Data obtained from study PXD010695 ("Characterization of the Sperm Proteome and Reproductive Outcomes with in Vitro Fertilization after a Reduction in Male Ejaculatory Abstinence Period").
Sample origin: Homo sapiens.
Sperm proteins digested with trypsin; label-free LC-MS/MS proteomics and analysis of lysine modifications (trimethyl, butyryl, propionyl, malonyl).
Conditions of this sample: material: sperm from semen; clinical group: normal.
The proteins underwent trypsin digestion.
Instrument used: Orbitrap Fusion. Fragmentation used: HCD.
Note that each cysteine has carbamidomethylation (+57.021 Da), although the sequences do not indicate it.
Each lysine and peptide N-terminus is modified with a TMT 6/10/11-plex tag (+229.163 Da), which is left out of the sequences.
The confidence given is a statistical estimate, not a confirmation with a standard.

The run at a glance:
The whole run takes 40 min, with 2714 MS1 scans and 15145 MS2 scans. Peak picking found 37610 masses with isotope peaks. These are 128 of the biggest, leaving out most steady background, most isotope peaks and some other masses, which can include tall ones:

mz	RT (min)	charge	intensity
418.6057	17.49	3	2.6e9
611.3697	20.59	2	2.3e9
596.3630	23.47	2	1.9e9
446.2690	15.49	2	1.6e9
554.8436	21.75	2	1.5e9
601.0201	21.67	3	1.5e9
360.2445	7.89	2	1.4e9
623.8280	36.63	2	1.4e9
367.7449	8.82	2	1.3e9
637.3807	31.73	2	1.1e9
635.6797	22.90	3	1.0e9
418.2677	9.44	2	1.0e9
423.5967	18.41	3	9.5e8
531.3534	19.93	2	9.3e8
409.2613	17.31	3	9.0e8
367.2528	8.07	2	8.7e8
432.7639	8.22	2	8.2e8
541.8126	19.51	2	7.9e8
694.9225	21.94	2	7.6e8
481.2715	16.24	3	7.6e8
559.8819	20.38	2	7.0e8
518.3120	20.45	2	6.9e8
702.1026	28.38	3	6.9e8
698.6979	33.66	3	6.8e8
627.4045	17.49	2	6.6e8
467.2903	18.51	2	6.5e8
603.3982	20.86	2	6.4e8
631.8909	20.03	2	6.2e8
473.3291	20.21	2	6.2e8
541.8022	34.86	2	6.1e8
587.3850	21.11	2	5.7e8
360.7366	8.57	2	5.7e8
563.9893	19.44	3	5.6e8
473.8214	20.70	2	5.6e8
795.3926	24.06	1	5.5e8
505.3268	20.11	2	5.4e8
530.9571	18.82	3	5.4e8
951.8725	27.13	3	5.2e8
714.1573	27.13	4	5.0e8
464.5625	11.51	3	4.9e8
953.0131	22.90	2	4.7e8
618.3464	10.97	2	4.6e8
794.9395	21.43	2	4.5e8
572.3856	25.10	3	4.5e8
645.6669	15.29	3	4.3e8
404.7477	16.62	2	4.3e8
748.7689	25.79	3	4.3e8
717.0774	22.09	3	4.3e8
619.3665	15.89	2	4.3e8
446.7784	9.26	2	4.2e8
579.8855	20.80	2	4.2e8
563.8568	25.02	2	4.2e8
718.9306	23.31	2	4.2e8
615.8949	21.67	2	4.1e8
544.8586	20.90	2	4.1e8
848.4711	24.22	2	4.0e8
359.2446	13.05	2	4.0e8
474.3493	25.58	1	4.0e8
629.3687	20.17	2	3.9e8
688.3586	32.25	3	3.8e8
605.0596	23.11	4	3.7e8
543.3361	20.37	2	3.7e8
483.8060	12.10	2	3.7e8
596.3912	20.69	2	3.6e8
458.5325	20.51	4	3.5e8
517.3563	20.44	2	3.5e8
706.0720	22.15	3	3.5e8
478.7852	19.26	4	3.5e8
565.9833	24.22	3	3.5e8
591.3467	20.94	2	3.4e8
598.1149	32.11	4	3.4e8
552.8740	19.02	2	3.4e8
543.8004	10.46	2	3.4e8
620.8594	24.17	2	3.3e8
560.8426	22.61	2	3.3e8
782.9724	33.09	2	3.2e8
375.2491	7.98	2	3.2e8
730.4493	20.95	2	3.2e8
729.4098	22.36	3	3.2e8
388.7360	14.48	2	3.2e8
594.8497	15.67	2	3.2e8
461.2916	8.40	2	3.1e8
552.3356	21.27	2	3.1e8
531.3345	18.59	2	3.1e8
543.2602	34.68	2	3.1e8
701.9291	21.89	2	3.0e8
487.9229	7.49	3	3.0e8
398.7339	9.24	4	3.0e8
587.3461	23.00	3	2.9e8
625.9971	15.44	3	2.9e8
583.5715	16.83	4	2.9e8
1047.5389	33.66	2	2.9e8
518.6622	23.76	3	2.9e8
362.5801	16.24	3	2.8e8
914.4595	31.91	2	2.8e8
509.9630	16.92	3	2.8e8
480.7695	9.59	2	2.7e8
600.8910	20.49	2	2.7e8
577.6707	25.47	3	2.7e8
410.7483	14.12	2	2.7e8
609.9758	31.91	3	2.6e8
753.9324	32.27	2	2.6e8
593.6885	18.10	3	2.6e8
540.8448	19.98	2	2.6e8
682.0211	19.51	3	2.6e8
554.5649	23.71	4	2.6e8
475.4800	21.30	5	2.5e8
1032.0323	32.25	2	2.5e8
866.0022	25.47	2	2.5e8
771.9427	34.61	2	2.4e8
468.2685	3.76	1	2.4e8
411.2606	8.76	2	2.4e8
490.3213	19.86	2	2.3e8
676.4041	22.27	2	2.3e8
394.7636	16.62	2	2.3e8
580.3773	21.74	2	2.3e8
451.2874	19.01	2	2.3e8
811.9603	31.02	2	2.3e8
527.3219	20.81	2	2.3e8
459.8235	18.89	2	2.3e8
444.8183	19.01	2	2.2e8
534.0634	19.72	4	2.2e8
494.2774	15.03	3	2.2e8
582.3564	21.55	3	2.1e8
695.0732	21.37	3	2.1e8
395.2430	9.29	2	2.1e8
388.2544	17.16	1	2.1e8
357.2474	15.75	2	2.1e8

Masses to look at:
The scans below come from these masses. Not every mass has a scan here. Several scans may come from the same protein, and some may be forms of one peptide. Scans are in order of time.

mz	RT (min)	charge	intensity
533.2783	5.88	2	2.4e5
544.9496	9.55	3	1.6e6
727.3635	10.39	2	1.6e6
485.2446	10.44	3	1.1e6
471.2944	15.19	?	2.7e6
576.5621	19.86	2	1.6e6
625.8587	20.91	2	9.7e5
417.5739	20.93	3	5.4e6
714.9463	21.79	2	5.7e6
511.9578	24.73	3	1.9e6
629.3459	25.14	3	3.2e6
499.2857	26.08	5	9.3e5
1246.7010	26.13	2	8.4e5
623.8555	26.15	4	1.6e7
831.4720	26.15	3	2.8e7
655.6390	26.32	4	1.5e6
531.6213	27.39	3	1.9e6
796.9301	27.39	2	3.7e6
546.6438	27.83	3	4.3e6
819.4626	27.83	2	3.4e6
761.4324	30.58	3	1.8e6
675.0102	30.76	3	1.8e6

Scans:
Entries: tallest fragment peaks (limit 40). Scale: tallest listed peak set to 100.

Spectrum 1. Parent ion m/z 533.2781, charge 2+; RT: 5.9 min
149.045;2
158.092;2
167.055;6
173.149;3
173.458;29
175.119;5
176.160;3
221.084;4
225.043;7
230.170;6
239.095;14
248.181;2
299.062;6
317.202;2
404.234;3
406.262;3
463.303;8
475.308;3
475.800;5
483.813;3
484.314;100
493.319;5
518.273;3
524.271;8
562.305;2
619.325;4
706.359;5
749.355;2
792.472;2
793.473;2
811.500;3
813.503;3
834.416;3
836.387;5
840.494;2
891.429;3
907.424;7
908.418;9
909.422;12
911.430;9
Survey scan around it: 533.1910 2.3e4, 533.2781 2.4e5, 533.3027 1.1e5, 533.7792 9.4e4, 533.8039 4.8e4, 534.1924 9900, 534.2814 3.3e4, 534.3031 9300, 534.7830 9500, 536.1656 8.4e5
Candidates:
1. SSSAGSQGR (0.90)
Fragment assignments: {"y1-NH3": 158.092, "y1": 175.119, "whole tag": 230.170, "b1": 317.202, "b2": 404.234, "prec-H2O^2": 524.271, "b4": 562.305, "b5": 619.325, "b6": 706.359, "y8": 749.355, "b7": 834.416, "b8": 891.429}

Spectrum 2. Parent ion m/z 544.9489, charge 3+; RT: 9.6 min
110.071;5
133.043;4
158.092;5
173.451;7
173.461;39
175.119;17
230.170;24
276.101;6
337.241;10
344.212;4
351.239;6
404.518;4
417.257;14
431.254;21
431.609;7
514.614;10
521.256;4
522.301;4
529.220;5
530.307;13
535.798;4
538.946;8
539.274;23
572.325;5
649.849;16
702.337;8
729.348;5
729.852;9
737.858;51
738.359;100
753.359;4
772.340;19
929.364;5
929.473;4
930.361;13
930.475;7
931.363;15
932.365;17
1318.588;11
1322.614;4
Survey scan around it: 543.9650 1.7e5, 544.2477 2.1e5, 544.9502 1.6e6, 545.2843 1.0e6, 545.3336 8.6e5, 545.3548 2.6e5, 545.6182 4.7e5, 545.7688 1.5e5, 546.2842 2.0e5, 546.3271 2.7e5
Candidates:
1. NKCPEPNCR (0.70)
Fragment assignments: {"imm(C(cam))": 133.043, "y1-NH3": 158.092, "y1": 175.119, "whole tag": 230.170, "b1": 344.212, "b2^2": 351.239, "b3^2": 431.254, "y4-NH3": 529.220, "prec-H2O^3": 538.946, "prec-NH3^3": 539.274, "b7^2": 649.849, "y6": 772.340, "y7": 932.365}

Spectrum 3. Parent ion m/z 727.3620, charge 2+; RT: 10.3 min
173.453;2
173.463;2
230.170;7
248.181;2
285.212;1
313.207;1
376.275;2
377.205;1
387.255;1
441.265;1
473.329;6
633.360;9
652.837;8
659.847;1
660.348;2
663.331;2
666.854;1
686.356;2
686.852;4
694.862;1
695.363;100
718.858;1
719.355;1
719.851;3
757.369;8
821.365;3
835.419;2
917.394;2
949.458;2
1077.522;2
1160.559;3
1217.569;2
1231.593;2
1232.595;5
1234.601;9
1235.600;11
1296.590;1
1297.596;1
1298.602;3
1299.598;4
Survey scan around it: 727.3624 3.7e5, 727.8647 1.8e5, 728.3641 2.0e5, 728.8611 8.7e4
Candidates:
1. M[Oxidation]QNSDCPK (0.90)
Fragment assignments: {"whole tag": 230.170, "y1": 376.275, "b1": 377.205, "b2-CH4SO": 441.265, "y2": 473.329, "y3": 633.360, "prec-CH4SO^2": 695.363, "b5-CH4SO": 757.369, "b5": 821.365, "y5": 835.419, "b6-CH4SO": 917.394, "y6": 949.458, "y7": 1077.522}

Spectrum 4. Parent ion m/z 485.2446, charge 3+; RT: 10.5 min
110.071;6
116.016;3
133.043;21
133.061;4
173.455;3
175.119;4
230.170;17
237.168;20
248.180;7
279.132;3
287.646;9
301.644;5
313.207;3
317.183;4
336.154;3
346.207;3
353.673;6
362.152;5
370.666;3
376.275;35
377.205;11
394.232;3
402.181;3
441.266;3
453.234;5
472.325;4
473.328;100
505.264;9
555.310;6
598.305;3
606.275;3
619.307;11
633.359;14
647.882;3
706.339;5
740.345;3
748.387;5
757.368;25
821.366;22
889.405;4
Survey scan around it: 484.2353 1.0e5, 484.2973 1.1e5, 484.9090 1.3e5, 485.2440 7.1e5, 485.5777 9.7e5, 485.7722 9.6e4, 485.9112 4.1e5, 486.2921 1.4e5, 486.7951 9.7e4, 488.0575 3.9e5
Same neutral mass as scan 3, at another charge and at about the same time. Recurring here: that scan's b1, b5, y1, y2 and y3.
Candidates:
1. M[Oxidation]QNSDCPK (0.99)
Fragment assignments: {"imm(C(cam))": 133.043, "whole tag": 230.170, "y2^2": 237.168, "y3^2": 317.183, "y1": 376.275, "b1": 377.205, "b2-CH4SO": 441.266, "y2": 473.328, "b2": 505.264, "b3-CH4SO": 555.310, "b3": 619.307, "y3": 633.359, "b4": 706.339, "y4": 748.387, "b5-CH4SO": 757.368, "b5": 821.366}

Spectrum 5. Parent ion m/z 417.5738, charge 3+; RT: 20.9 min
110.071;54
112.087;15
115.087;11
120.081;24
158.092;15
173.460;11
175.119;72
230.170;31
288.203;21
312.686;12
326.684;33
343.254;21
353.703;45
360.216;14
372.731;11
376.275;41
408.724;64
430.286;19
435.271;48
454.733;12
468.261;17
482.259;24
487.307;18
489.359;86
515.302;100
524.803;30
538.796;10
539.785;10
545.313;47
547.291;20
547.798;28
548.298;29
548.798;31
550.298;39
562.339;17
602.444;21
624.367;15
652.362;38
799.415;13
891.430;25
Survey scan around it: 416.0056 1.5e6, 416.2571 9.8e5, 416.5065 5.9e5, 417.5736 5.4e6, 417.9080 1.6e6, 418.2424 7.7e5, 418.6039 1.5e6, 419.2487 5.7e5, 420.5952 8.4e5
Candidates:
1. LSDRDFLR (0.99)
Fragment assignments: {"imm(R-NH3)": 112.087, "imm(F)": 120.081, "y1-NH3": 158.092, "y1": 175.119, "whole tag": 230.170, "y2": 288.203, "b1": 343.254, "y5^2": 353.703, "b5^2": 408.724, "b2": 430.286, "y3": 435.271, "y7^2": 454.733, "b6^2": 482.259, "b7^2": 538.796, "b3": 545.313, "y4": 550.298, "b5-NH3": 799.415, "y7-NH3": 891.430}

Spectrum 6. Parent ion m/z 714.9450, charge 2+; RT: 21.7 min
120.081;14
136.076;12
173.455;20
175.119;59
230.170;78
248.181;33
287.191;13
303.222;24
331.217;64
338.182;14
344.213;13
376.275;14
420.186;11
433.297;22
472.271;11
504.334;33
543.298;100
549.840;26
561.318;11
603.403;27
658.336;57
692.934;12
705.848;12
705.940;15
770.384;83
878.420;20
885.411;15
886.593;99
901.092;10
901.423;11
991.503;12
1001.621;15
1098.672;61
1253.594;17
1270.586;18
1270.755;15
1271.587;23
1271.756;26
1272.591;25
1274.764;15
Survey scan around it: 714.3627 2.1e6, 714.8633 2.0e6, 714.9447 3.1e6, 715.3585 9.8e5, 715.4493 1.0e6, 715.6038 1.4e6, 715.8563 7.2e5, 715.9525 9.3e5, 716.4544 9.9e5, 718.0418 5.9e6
Candidates:
1. TPN[Deamidated]GIIVAGK (0.99)
Fragment assignments: {"whole tag": 230.170, "a1": 303.222, "b1": 331.217, "y1": 376.275, "y2": 433.297, "y3": 504.334, "b3": 543.298, "y9^2": 549.840, "y4": 603.403, "prec-H2O^2": 705.940, "y7": 886.593, "y8": 1001.621, "y9": 1098.672}

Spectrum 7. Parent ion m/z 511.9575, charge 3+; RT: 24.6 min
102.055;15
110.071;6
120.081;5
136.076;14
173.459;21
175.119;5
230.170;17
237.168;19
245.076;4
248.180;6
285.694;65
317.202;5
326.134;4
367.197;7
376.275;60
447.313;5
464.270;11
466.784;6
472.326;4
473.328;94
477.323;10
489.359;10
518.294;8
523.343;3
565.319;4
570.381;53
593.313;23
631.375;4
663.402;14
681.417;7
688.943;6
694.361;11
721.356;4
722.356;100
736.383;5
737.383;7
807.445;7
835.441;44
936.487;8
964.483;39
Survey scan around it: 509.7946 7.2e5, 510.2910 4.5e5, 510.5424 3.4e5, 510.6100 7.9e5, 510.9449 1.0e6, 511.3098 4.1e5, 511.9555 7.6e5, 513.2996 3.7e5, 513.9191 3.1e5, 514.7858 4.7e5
Candidates:
1. SFEELEPPK (0.99)
Fragment assignments: {"imm(E)": 102.055, "imm(F)": 120.081, "whole tag": 230.170, "y2^2": 237.168, "y3^2": 285.694, "b1": 317.202, "y1": 376.275, "b2": 464.270, "y2": 473.328, "a3": 565.319, "y3": 570.381, "b3": 593.313, "y4-H2O": 681.417, "a4": 694.361, "b4": 722.356, "a5": 807.445, "b5": 835.441, "a6": 936.487, "b6": 964.483}

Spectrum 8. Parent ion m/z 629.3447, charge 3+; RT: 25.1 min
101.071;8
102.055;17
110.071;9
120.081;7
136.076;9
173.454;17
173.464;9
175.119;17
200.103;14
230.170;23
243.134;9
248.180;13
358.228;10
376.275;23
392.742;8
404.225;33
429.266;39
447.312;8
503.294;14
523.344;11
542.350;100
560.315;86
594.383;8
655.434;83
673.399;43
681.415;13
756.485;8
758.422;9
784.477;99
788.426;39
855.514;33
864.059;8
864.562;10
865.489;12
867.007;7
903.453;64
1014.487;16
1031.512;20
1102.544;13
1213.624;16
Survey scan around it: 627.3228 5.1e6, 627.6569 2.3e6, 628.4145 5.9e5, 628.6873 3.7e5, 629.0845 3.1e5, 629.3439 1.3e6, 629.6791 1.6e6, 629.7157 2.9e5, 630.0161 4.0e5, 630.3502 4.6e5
Candidates:
1. QALLEAQDDLGVTQR (0.99)
Fragment assignments: {"imm(Q)": 101.071, "imm(E)": 102.055, "y1": 175.119, "internal AQ": 200.103, "whole tag": 230.170, "internal LE": 243.134, "b1": 358.228, "y3": 404.225, "b2": 429.266, "y4": 503.294, "b3": 542.350, "y5": 560.315, "b4": 655.434, "y6": 673.399, "a5": 756.485, "b5": 784.477, "y7": 788.426, "b6": 855.514, "y8": 903.453, "y9-NH3": 1014.487, "y9": 1031.512, "y10": 1102.544, "b9": 1213.624}

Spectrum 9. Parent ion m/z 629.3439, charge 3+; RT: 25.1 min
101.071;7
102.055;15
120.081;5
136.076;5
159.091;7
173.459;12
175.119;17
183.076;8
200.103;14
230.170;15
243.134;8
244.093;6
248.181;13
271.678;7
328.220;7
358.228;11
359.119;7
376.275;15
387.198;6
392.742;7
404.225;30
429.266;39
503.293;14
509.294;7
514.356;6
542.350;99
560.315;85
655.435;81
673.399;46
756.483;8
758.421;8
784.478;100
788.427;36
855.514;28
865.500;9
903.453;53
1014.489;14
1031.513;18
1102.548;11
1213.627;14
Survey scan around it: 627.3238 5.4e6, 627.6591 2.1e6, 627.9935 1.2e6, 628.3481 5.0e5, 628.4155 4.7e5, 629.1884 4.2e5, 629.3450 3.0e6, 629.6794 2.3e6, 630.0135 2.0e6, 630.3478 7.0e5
The same precursor as scan 8 and at about the same time. Shared peaks include that scan's y3, y4, y5, y6, y7, y8, y9 and y10.
Candidates:
1. QALLEAQDDLGVTQR (0.99)
Fragment assignments: {"imm(Q)": 101.071, "imm(E)": 102.055, "y1": 175.119, "internal AQ": 200.103, "whole tag": 230.170, "internal LE": 243.134, "internal QD": 244.093, "b1": 358.228, "internal QDD": 359.119, "y3-NH3": 387.198, "y3": 404.225, "b2": 429.266, "y4": 503.293, "a3": 514.356, "b3": 542.350, "y5": 560.315, "b4": 655.435, "y6": 673.399, "a5": 756.483, "b5": 784.478, "y7": 788.427, "b6": 855.514, "y8": 903.453, "y9-NH3": 1014.489, "y9": 1031.513, "y10": 1102.548, "b9": 1213.627}

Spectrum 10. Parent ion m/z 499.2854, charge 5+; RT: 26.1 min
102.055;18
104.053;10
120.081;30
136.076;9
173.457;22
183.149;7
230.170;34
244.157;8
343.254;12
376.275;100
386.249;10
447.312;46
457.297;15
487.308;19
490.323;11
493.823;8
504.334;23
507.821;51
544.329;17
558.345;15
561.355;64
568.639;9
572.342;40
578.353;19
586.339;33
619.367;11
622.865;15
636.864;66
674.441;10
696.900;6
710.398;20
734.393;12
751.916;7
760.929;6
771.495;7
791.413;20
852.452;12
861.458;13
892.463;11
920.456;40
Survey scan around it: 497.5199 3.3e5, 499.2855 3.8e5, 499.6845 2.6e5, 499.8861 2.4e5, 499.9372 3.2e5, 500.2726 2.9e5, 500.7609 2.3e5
Candidates:
1. LNEAKEEFTSGGPLGQK (0.99)
Fragment assignments: {"imm(E)": 102.055, "imm(F)": 120.081, "whole tag": 230.170, "y2-NH3^2": 244.157, "b1": 343.254, "y1": 376.275, "y5^2": 386.249, "b2": 457.297, "y2-NH3": 487.308, "y2": 504.334, "b5^2": 507.821, "y3-NH3": 544.329, "a3": 558.345, "y3": 561.355, "b6^2": 572.342, "b3": 586.339, "b7^2": 636.864, "y4": 674.441, "b8^2": 710.398, "b9-H2O^2": 751.916, "b9^2": 760.929, "y5": 771.495, "b12-H2O^2": 852.452, "b12^2": 861.458}

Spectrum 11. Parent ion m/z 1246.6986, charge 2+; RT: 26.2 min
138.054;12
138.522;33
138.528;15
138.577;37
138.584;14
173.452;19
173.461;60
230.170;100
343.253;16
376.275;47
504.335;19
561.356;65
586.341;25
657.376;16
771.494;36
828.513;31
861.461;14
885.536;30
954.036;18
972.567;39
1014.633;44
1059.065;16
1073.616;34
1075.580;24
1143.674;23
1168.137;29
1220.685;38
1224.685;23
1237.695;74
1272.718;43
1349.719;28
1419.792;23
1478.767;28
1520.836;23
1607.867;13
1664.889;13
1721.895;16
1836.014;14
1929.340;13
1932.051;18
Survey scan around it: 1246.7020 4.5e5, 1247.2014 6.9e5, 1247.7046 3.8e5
Same neutral mass as scan 10, in a different charge state and at about the same time. Recurring here: that scan's b1, b3, b12^2, y1, y2, y3 and y5.
Candidates:
1. LNEAKEEFTSGGPLGQK (0.99)
Fragment assignments: {"whole tag": 230.170, "b1": 343.253, "y1": 376.275, "y2": 504.335, "y3": 561.356, "b3": 586.341, "b4": 657.376, "y5": 771.494, "y6": 828.513, "b12^2": 861.461, "y7": 885.536, "y14^2": 954.036, "y8": 972.567, "b5": 1014.633, "b16^2": 1059.065, "y9": 1073.616, "y16^2": 1075.580, "b6": 1143.674, "y10": 1220.685, "prec-H2O^2": 1237.695, "b7": 1272.718, "y11": 1349.719, "b8": 1419.792, "y12": 1478.767, "b9": 1520.836, "b10": 1607.867, "b11": 1664.889, "b12": 1721.895, "y13": 1836.014, "b14": 1932.051}

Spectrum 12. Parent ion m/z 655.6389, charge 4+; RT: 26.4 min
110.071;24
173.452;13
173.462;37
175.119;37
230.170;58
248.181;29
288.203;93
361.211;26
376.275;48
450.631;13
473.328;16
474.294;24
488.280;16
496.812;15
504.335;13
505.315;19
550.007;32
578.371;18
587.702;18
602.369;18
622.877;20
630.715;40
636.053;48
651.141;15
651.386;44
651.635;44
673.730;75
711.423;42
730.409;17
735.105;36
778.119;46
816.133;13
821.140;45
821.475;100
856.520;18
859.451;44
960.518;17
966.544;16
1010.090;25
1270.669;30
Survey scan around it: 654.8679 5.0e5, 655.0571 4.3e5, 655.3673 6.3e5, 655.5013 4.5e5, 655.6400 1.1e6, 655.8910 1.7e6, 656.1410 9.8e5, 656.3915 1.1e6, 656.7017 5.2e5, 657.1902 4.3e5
Candidates:
1. KIYEKPNSIEELAELR (0.99)
Fragment assignments: {"y1": 175.119, "whole tag": 230.170, "y2": 288.203, "b5^3": 450.631, "y4": 488.280, "b4^2": 496.812, "b8^3": 550.007, "b9^3": 587.702, "b10^3": 630.715, "prec-H2O^4": 651.141, "prec-NH3^4": 651.386, "prec-NH3^4 M+1": 651.635, "b11^3": 673.730, "b12^3": 711.423, "y6": 730.409, "b13^3": 735.105, "b14^3": 778.119, "y7": 859.451, "y14^2": 960.518, "b11^2": 1010.090, "y11": 1270.669}

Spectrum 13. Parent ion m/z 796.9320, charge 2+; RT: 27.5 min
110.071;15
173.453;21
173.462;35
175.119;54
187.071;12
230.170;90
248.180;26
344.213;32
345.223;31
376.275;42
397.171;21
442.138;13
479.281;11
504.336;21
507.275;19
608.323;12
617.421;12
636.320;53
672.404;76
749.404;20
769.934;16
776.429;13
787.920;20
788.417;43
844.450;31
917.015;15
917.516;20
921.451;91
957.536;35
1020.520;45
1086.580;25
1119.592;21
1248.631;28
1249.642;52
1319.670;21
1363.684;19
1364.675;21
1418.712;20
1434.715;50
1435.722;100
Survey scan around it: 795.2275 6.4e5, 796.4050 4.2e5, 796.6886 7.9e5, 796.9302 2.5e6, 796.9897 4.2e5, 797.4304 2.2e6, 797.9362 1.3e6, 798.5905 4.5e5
Candidates:
1. NYELGDVVEAVR (0.99)
Fragment assignments: {"y1": 175.119, "whole tag": 230.170, "b1": 344.213, "y3": 345.223, "b2": 507.275, "a3": 608.323, "b3": 636.320, "y6": 672.404, "b4": 749.404, "prec-H2O^2": 787.920, "prec-NH3^2": 788.417, "y8": 844.450, "b6": 921.451, "y9": 957.536, "b7": 1020.520, "y10": 1086.580, "b8": 1119.592, "b9": 1248.631, "y11": 1249.642, "b10": 1319.670}

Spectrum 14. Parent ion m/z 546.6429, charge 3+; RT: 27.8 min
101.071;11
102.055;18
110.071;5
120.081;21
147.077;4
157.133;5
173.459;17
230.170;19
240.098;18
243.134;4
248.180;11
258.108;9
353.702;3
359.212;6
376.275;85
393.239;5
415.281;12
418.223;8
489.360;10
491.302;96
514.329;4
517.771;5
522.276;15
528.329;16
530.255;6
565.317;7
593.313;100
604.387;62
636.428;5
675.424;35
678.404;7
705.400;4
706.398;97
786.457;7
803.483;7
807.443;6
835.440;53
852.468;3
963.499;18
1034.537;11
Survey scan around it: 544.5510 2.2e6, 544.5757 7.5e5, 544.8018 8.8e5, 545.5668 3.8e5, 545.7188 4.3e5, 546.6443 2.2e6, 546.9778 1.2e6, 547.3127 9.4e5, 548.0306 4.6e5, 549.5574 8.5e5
Candidates:
1. EYAIEQALDK (0.99)
Fragment assignments: {"imm(Q)": 101.071, "imm(E)": 102.055, "whole tag": 230.170, "internal EQ-H2O": 240.098, "internal IE": 243.134, "internal EQ": 258.108, "b1": 359.212, "y1": 376.275, "y5-H2O^2": 393.239, "y2": 491.302, "b2": 522.276, "a3": 565.317, "b3": 593.313, "y3": 604.387, "y4": 675.424, "a4": 678.404, "b4": 706.398, "y5-NH3": 786.457, "y5": 803.483, "a5": 807.443, "b5": 835.440, "b6": 963.499, "b7": 1034.537}

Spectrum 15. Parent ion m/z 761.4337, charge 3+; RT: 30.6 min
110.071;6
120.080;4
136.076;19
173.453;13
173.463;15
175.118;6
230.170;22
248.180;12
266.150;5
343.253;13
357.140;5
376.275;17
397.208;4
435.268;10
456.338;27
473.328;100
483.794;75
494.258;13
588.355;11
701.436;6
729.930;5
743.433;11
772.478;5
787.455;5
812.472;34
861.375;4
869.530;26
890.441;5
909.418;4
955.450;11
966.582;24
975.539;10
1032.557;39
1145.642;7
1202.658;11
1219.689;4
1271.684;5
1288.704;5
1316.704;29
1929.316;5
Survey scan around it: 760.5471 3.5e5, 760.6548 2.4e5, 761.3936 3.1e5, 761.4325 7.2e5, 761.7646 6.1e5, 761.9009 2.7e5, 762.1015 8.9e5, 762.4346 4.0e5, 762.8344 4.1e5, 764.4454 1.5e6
Candidates:
1. ILPGSDYGLGNPPALDPK (0.99)
Fragment assignments: {"imm(Y)": 136.076, "whole tag": 230.170, "internal PPA": 266.150, "b1": 343.253, "internal PGSD": 357.140, "y1": 376.275, "internal PALD": 397.208, "y6^2": 435.268, "b2": 456.338, "y2": 473.328, "y7^2": 483.794, "internal PPALD": 494.258, "y3": 588.355, "y4": 701.436, "y5": 772.478, "b6": 812.472, "y6": 869.530, "y7": 966.582, "b7": 975.539, "b8": 1032.557, "b9": 1145.642, "b10": 1202.658, "a11": 1288.704, "b11": 1316.704}

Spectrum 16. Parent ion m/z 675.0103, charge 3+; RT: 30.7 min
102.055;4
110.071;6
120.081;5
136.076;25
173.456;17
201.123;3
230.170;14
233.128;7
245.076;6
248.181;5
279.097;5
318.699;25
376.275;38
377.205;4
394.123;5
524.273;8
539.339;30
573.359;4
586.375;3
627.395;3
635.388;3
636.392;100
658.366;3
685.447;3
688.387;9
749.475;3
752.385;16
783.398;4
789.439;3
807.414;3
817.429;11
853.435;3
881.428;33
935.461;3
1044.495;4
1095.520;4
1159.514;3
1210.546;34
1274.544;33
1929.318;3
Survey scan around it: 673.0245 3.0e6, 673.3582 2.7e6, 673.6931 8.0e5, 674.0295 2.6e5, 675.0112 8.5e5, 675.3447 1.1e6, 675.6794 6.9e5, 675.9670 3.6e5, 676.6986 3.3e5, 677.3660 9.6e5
Candidates:
1. M[Oxidation]FLDEYDDIPYK (0.99)
Fragment assignments: {"imm(E)": 102.055, "imm(F)": 120.081, "imm(Y)": 136.076, "whole tag": 230.170, "internal DE": 245.076, "internal YD": 279.097, "y3^2": 318.699, "y1": 376.275, "b1": 377.205, "internal YDD": 394.123, "b2": 524.273, "y2": 539.339, "b3-CH4SO": 573.359, "y3": 636.392, "b4-CH4SO": 688.387, "y4": 749.475, "b4": 752.385, "b5-CH4SO": 817.429, "a5": 853.435, "b5": 881.428, "b6": 1044.495, "b7-CH4SO": 1095.520, "b7": 1159.514, "b8-CH4SO": 1210.546, "b8": 1274.544}

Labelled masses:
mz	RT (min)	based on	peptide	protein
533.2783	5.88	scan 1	SSSAGSQGR	DNAH1
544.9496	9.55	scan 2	NKCPEPNCR (uncertain)	RNF31, if the peptide is right
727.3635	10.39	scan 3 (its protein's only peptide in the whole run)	M[Oxidation]QNSDCPK	RNASE13 (rests on one peptide)
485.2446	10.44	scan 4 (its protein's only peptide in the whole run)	M[Oxidation]QNSDCPK	RNASE13 (rests on one peptide)
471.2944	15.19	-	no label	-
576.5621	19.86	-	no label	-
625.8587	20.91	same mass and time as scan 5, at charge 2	LSDRDFLR	DNAH1
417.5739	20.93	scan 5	LSDRDFLR	DNAH1
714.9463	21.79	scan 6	TPN[Deamidated]GIIVAGK	PHKB
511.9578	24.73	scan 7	SFEELEPPK	PHKB
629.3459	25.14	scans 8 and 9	QALLEAQDDLGVTQR	DNAH1
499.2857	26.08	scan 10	LNEAKEEFTSGGPLGQK	PAFAH1B1
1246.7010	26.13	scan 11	LNEAKEEFTSGGPLGQK	PAFAH1B1
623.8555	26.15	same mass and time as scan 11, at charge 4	LNEAKEEFTSGGPLGQK	PAFAH1B1
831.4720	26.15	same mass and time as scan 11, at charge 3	LNEAKEEFTSGGPLGQK	PAFAH1B1
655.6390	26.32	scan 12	KIYEKPNSIEELAELR	DNAH1
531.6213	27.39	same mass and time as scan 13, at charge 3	NYELGDVVEAVR	RNF31
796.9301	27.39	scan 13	NYELGDVVEAVR	RNF31
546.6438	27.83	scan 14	EYAIEQALDK	DNAH1
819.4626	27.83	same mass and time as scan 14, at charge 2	EYAIEQALDK	DNAH1
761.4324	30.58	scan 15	ILPGSDYGLGNPPALDPK	DNAH1
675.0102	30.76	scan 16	M[Oxidation]FLDEYDDIPYK	DNAH1

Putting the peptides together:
- Scans 1, 5, 8, 9, 12, 14, 15 and 16: 7 peptides of Dynein axonemal heavy chain 1 (DNAH1, Q9P2D7). These scans cover residues 41-58, 853-868, 1155-1164, 3058-3072, 3258-3265, 3859-3870 and 3976-3984 of its 4265 residues.
- Scans 6 and 7: 2 peptides of Phosphorylase b kinase regulatory subunit beta (PHKB, Q93100). These scans cover residues 684-692 and 952-961 of its 1093 residues.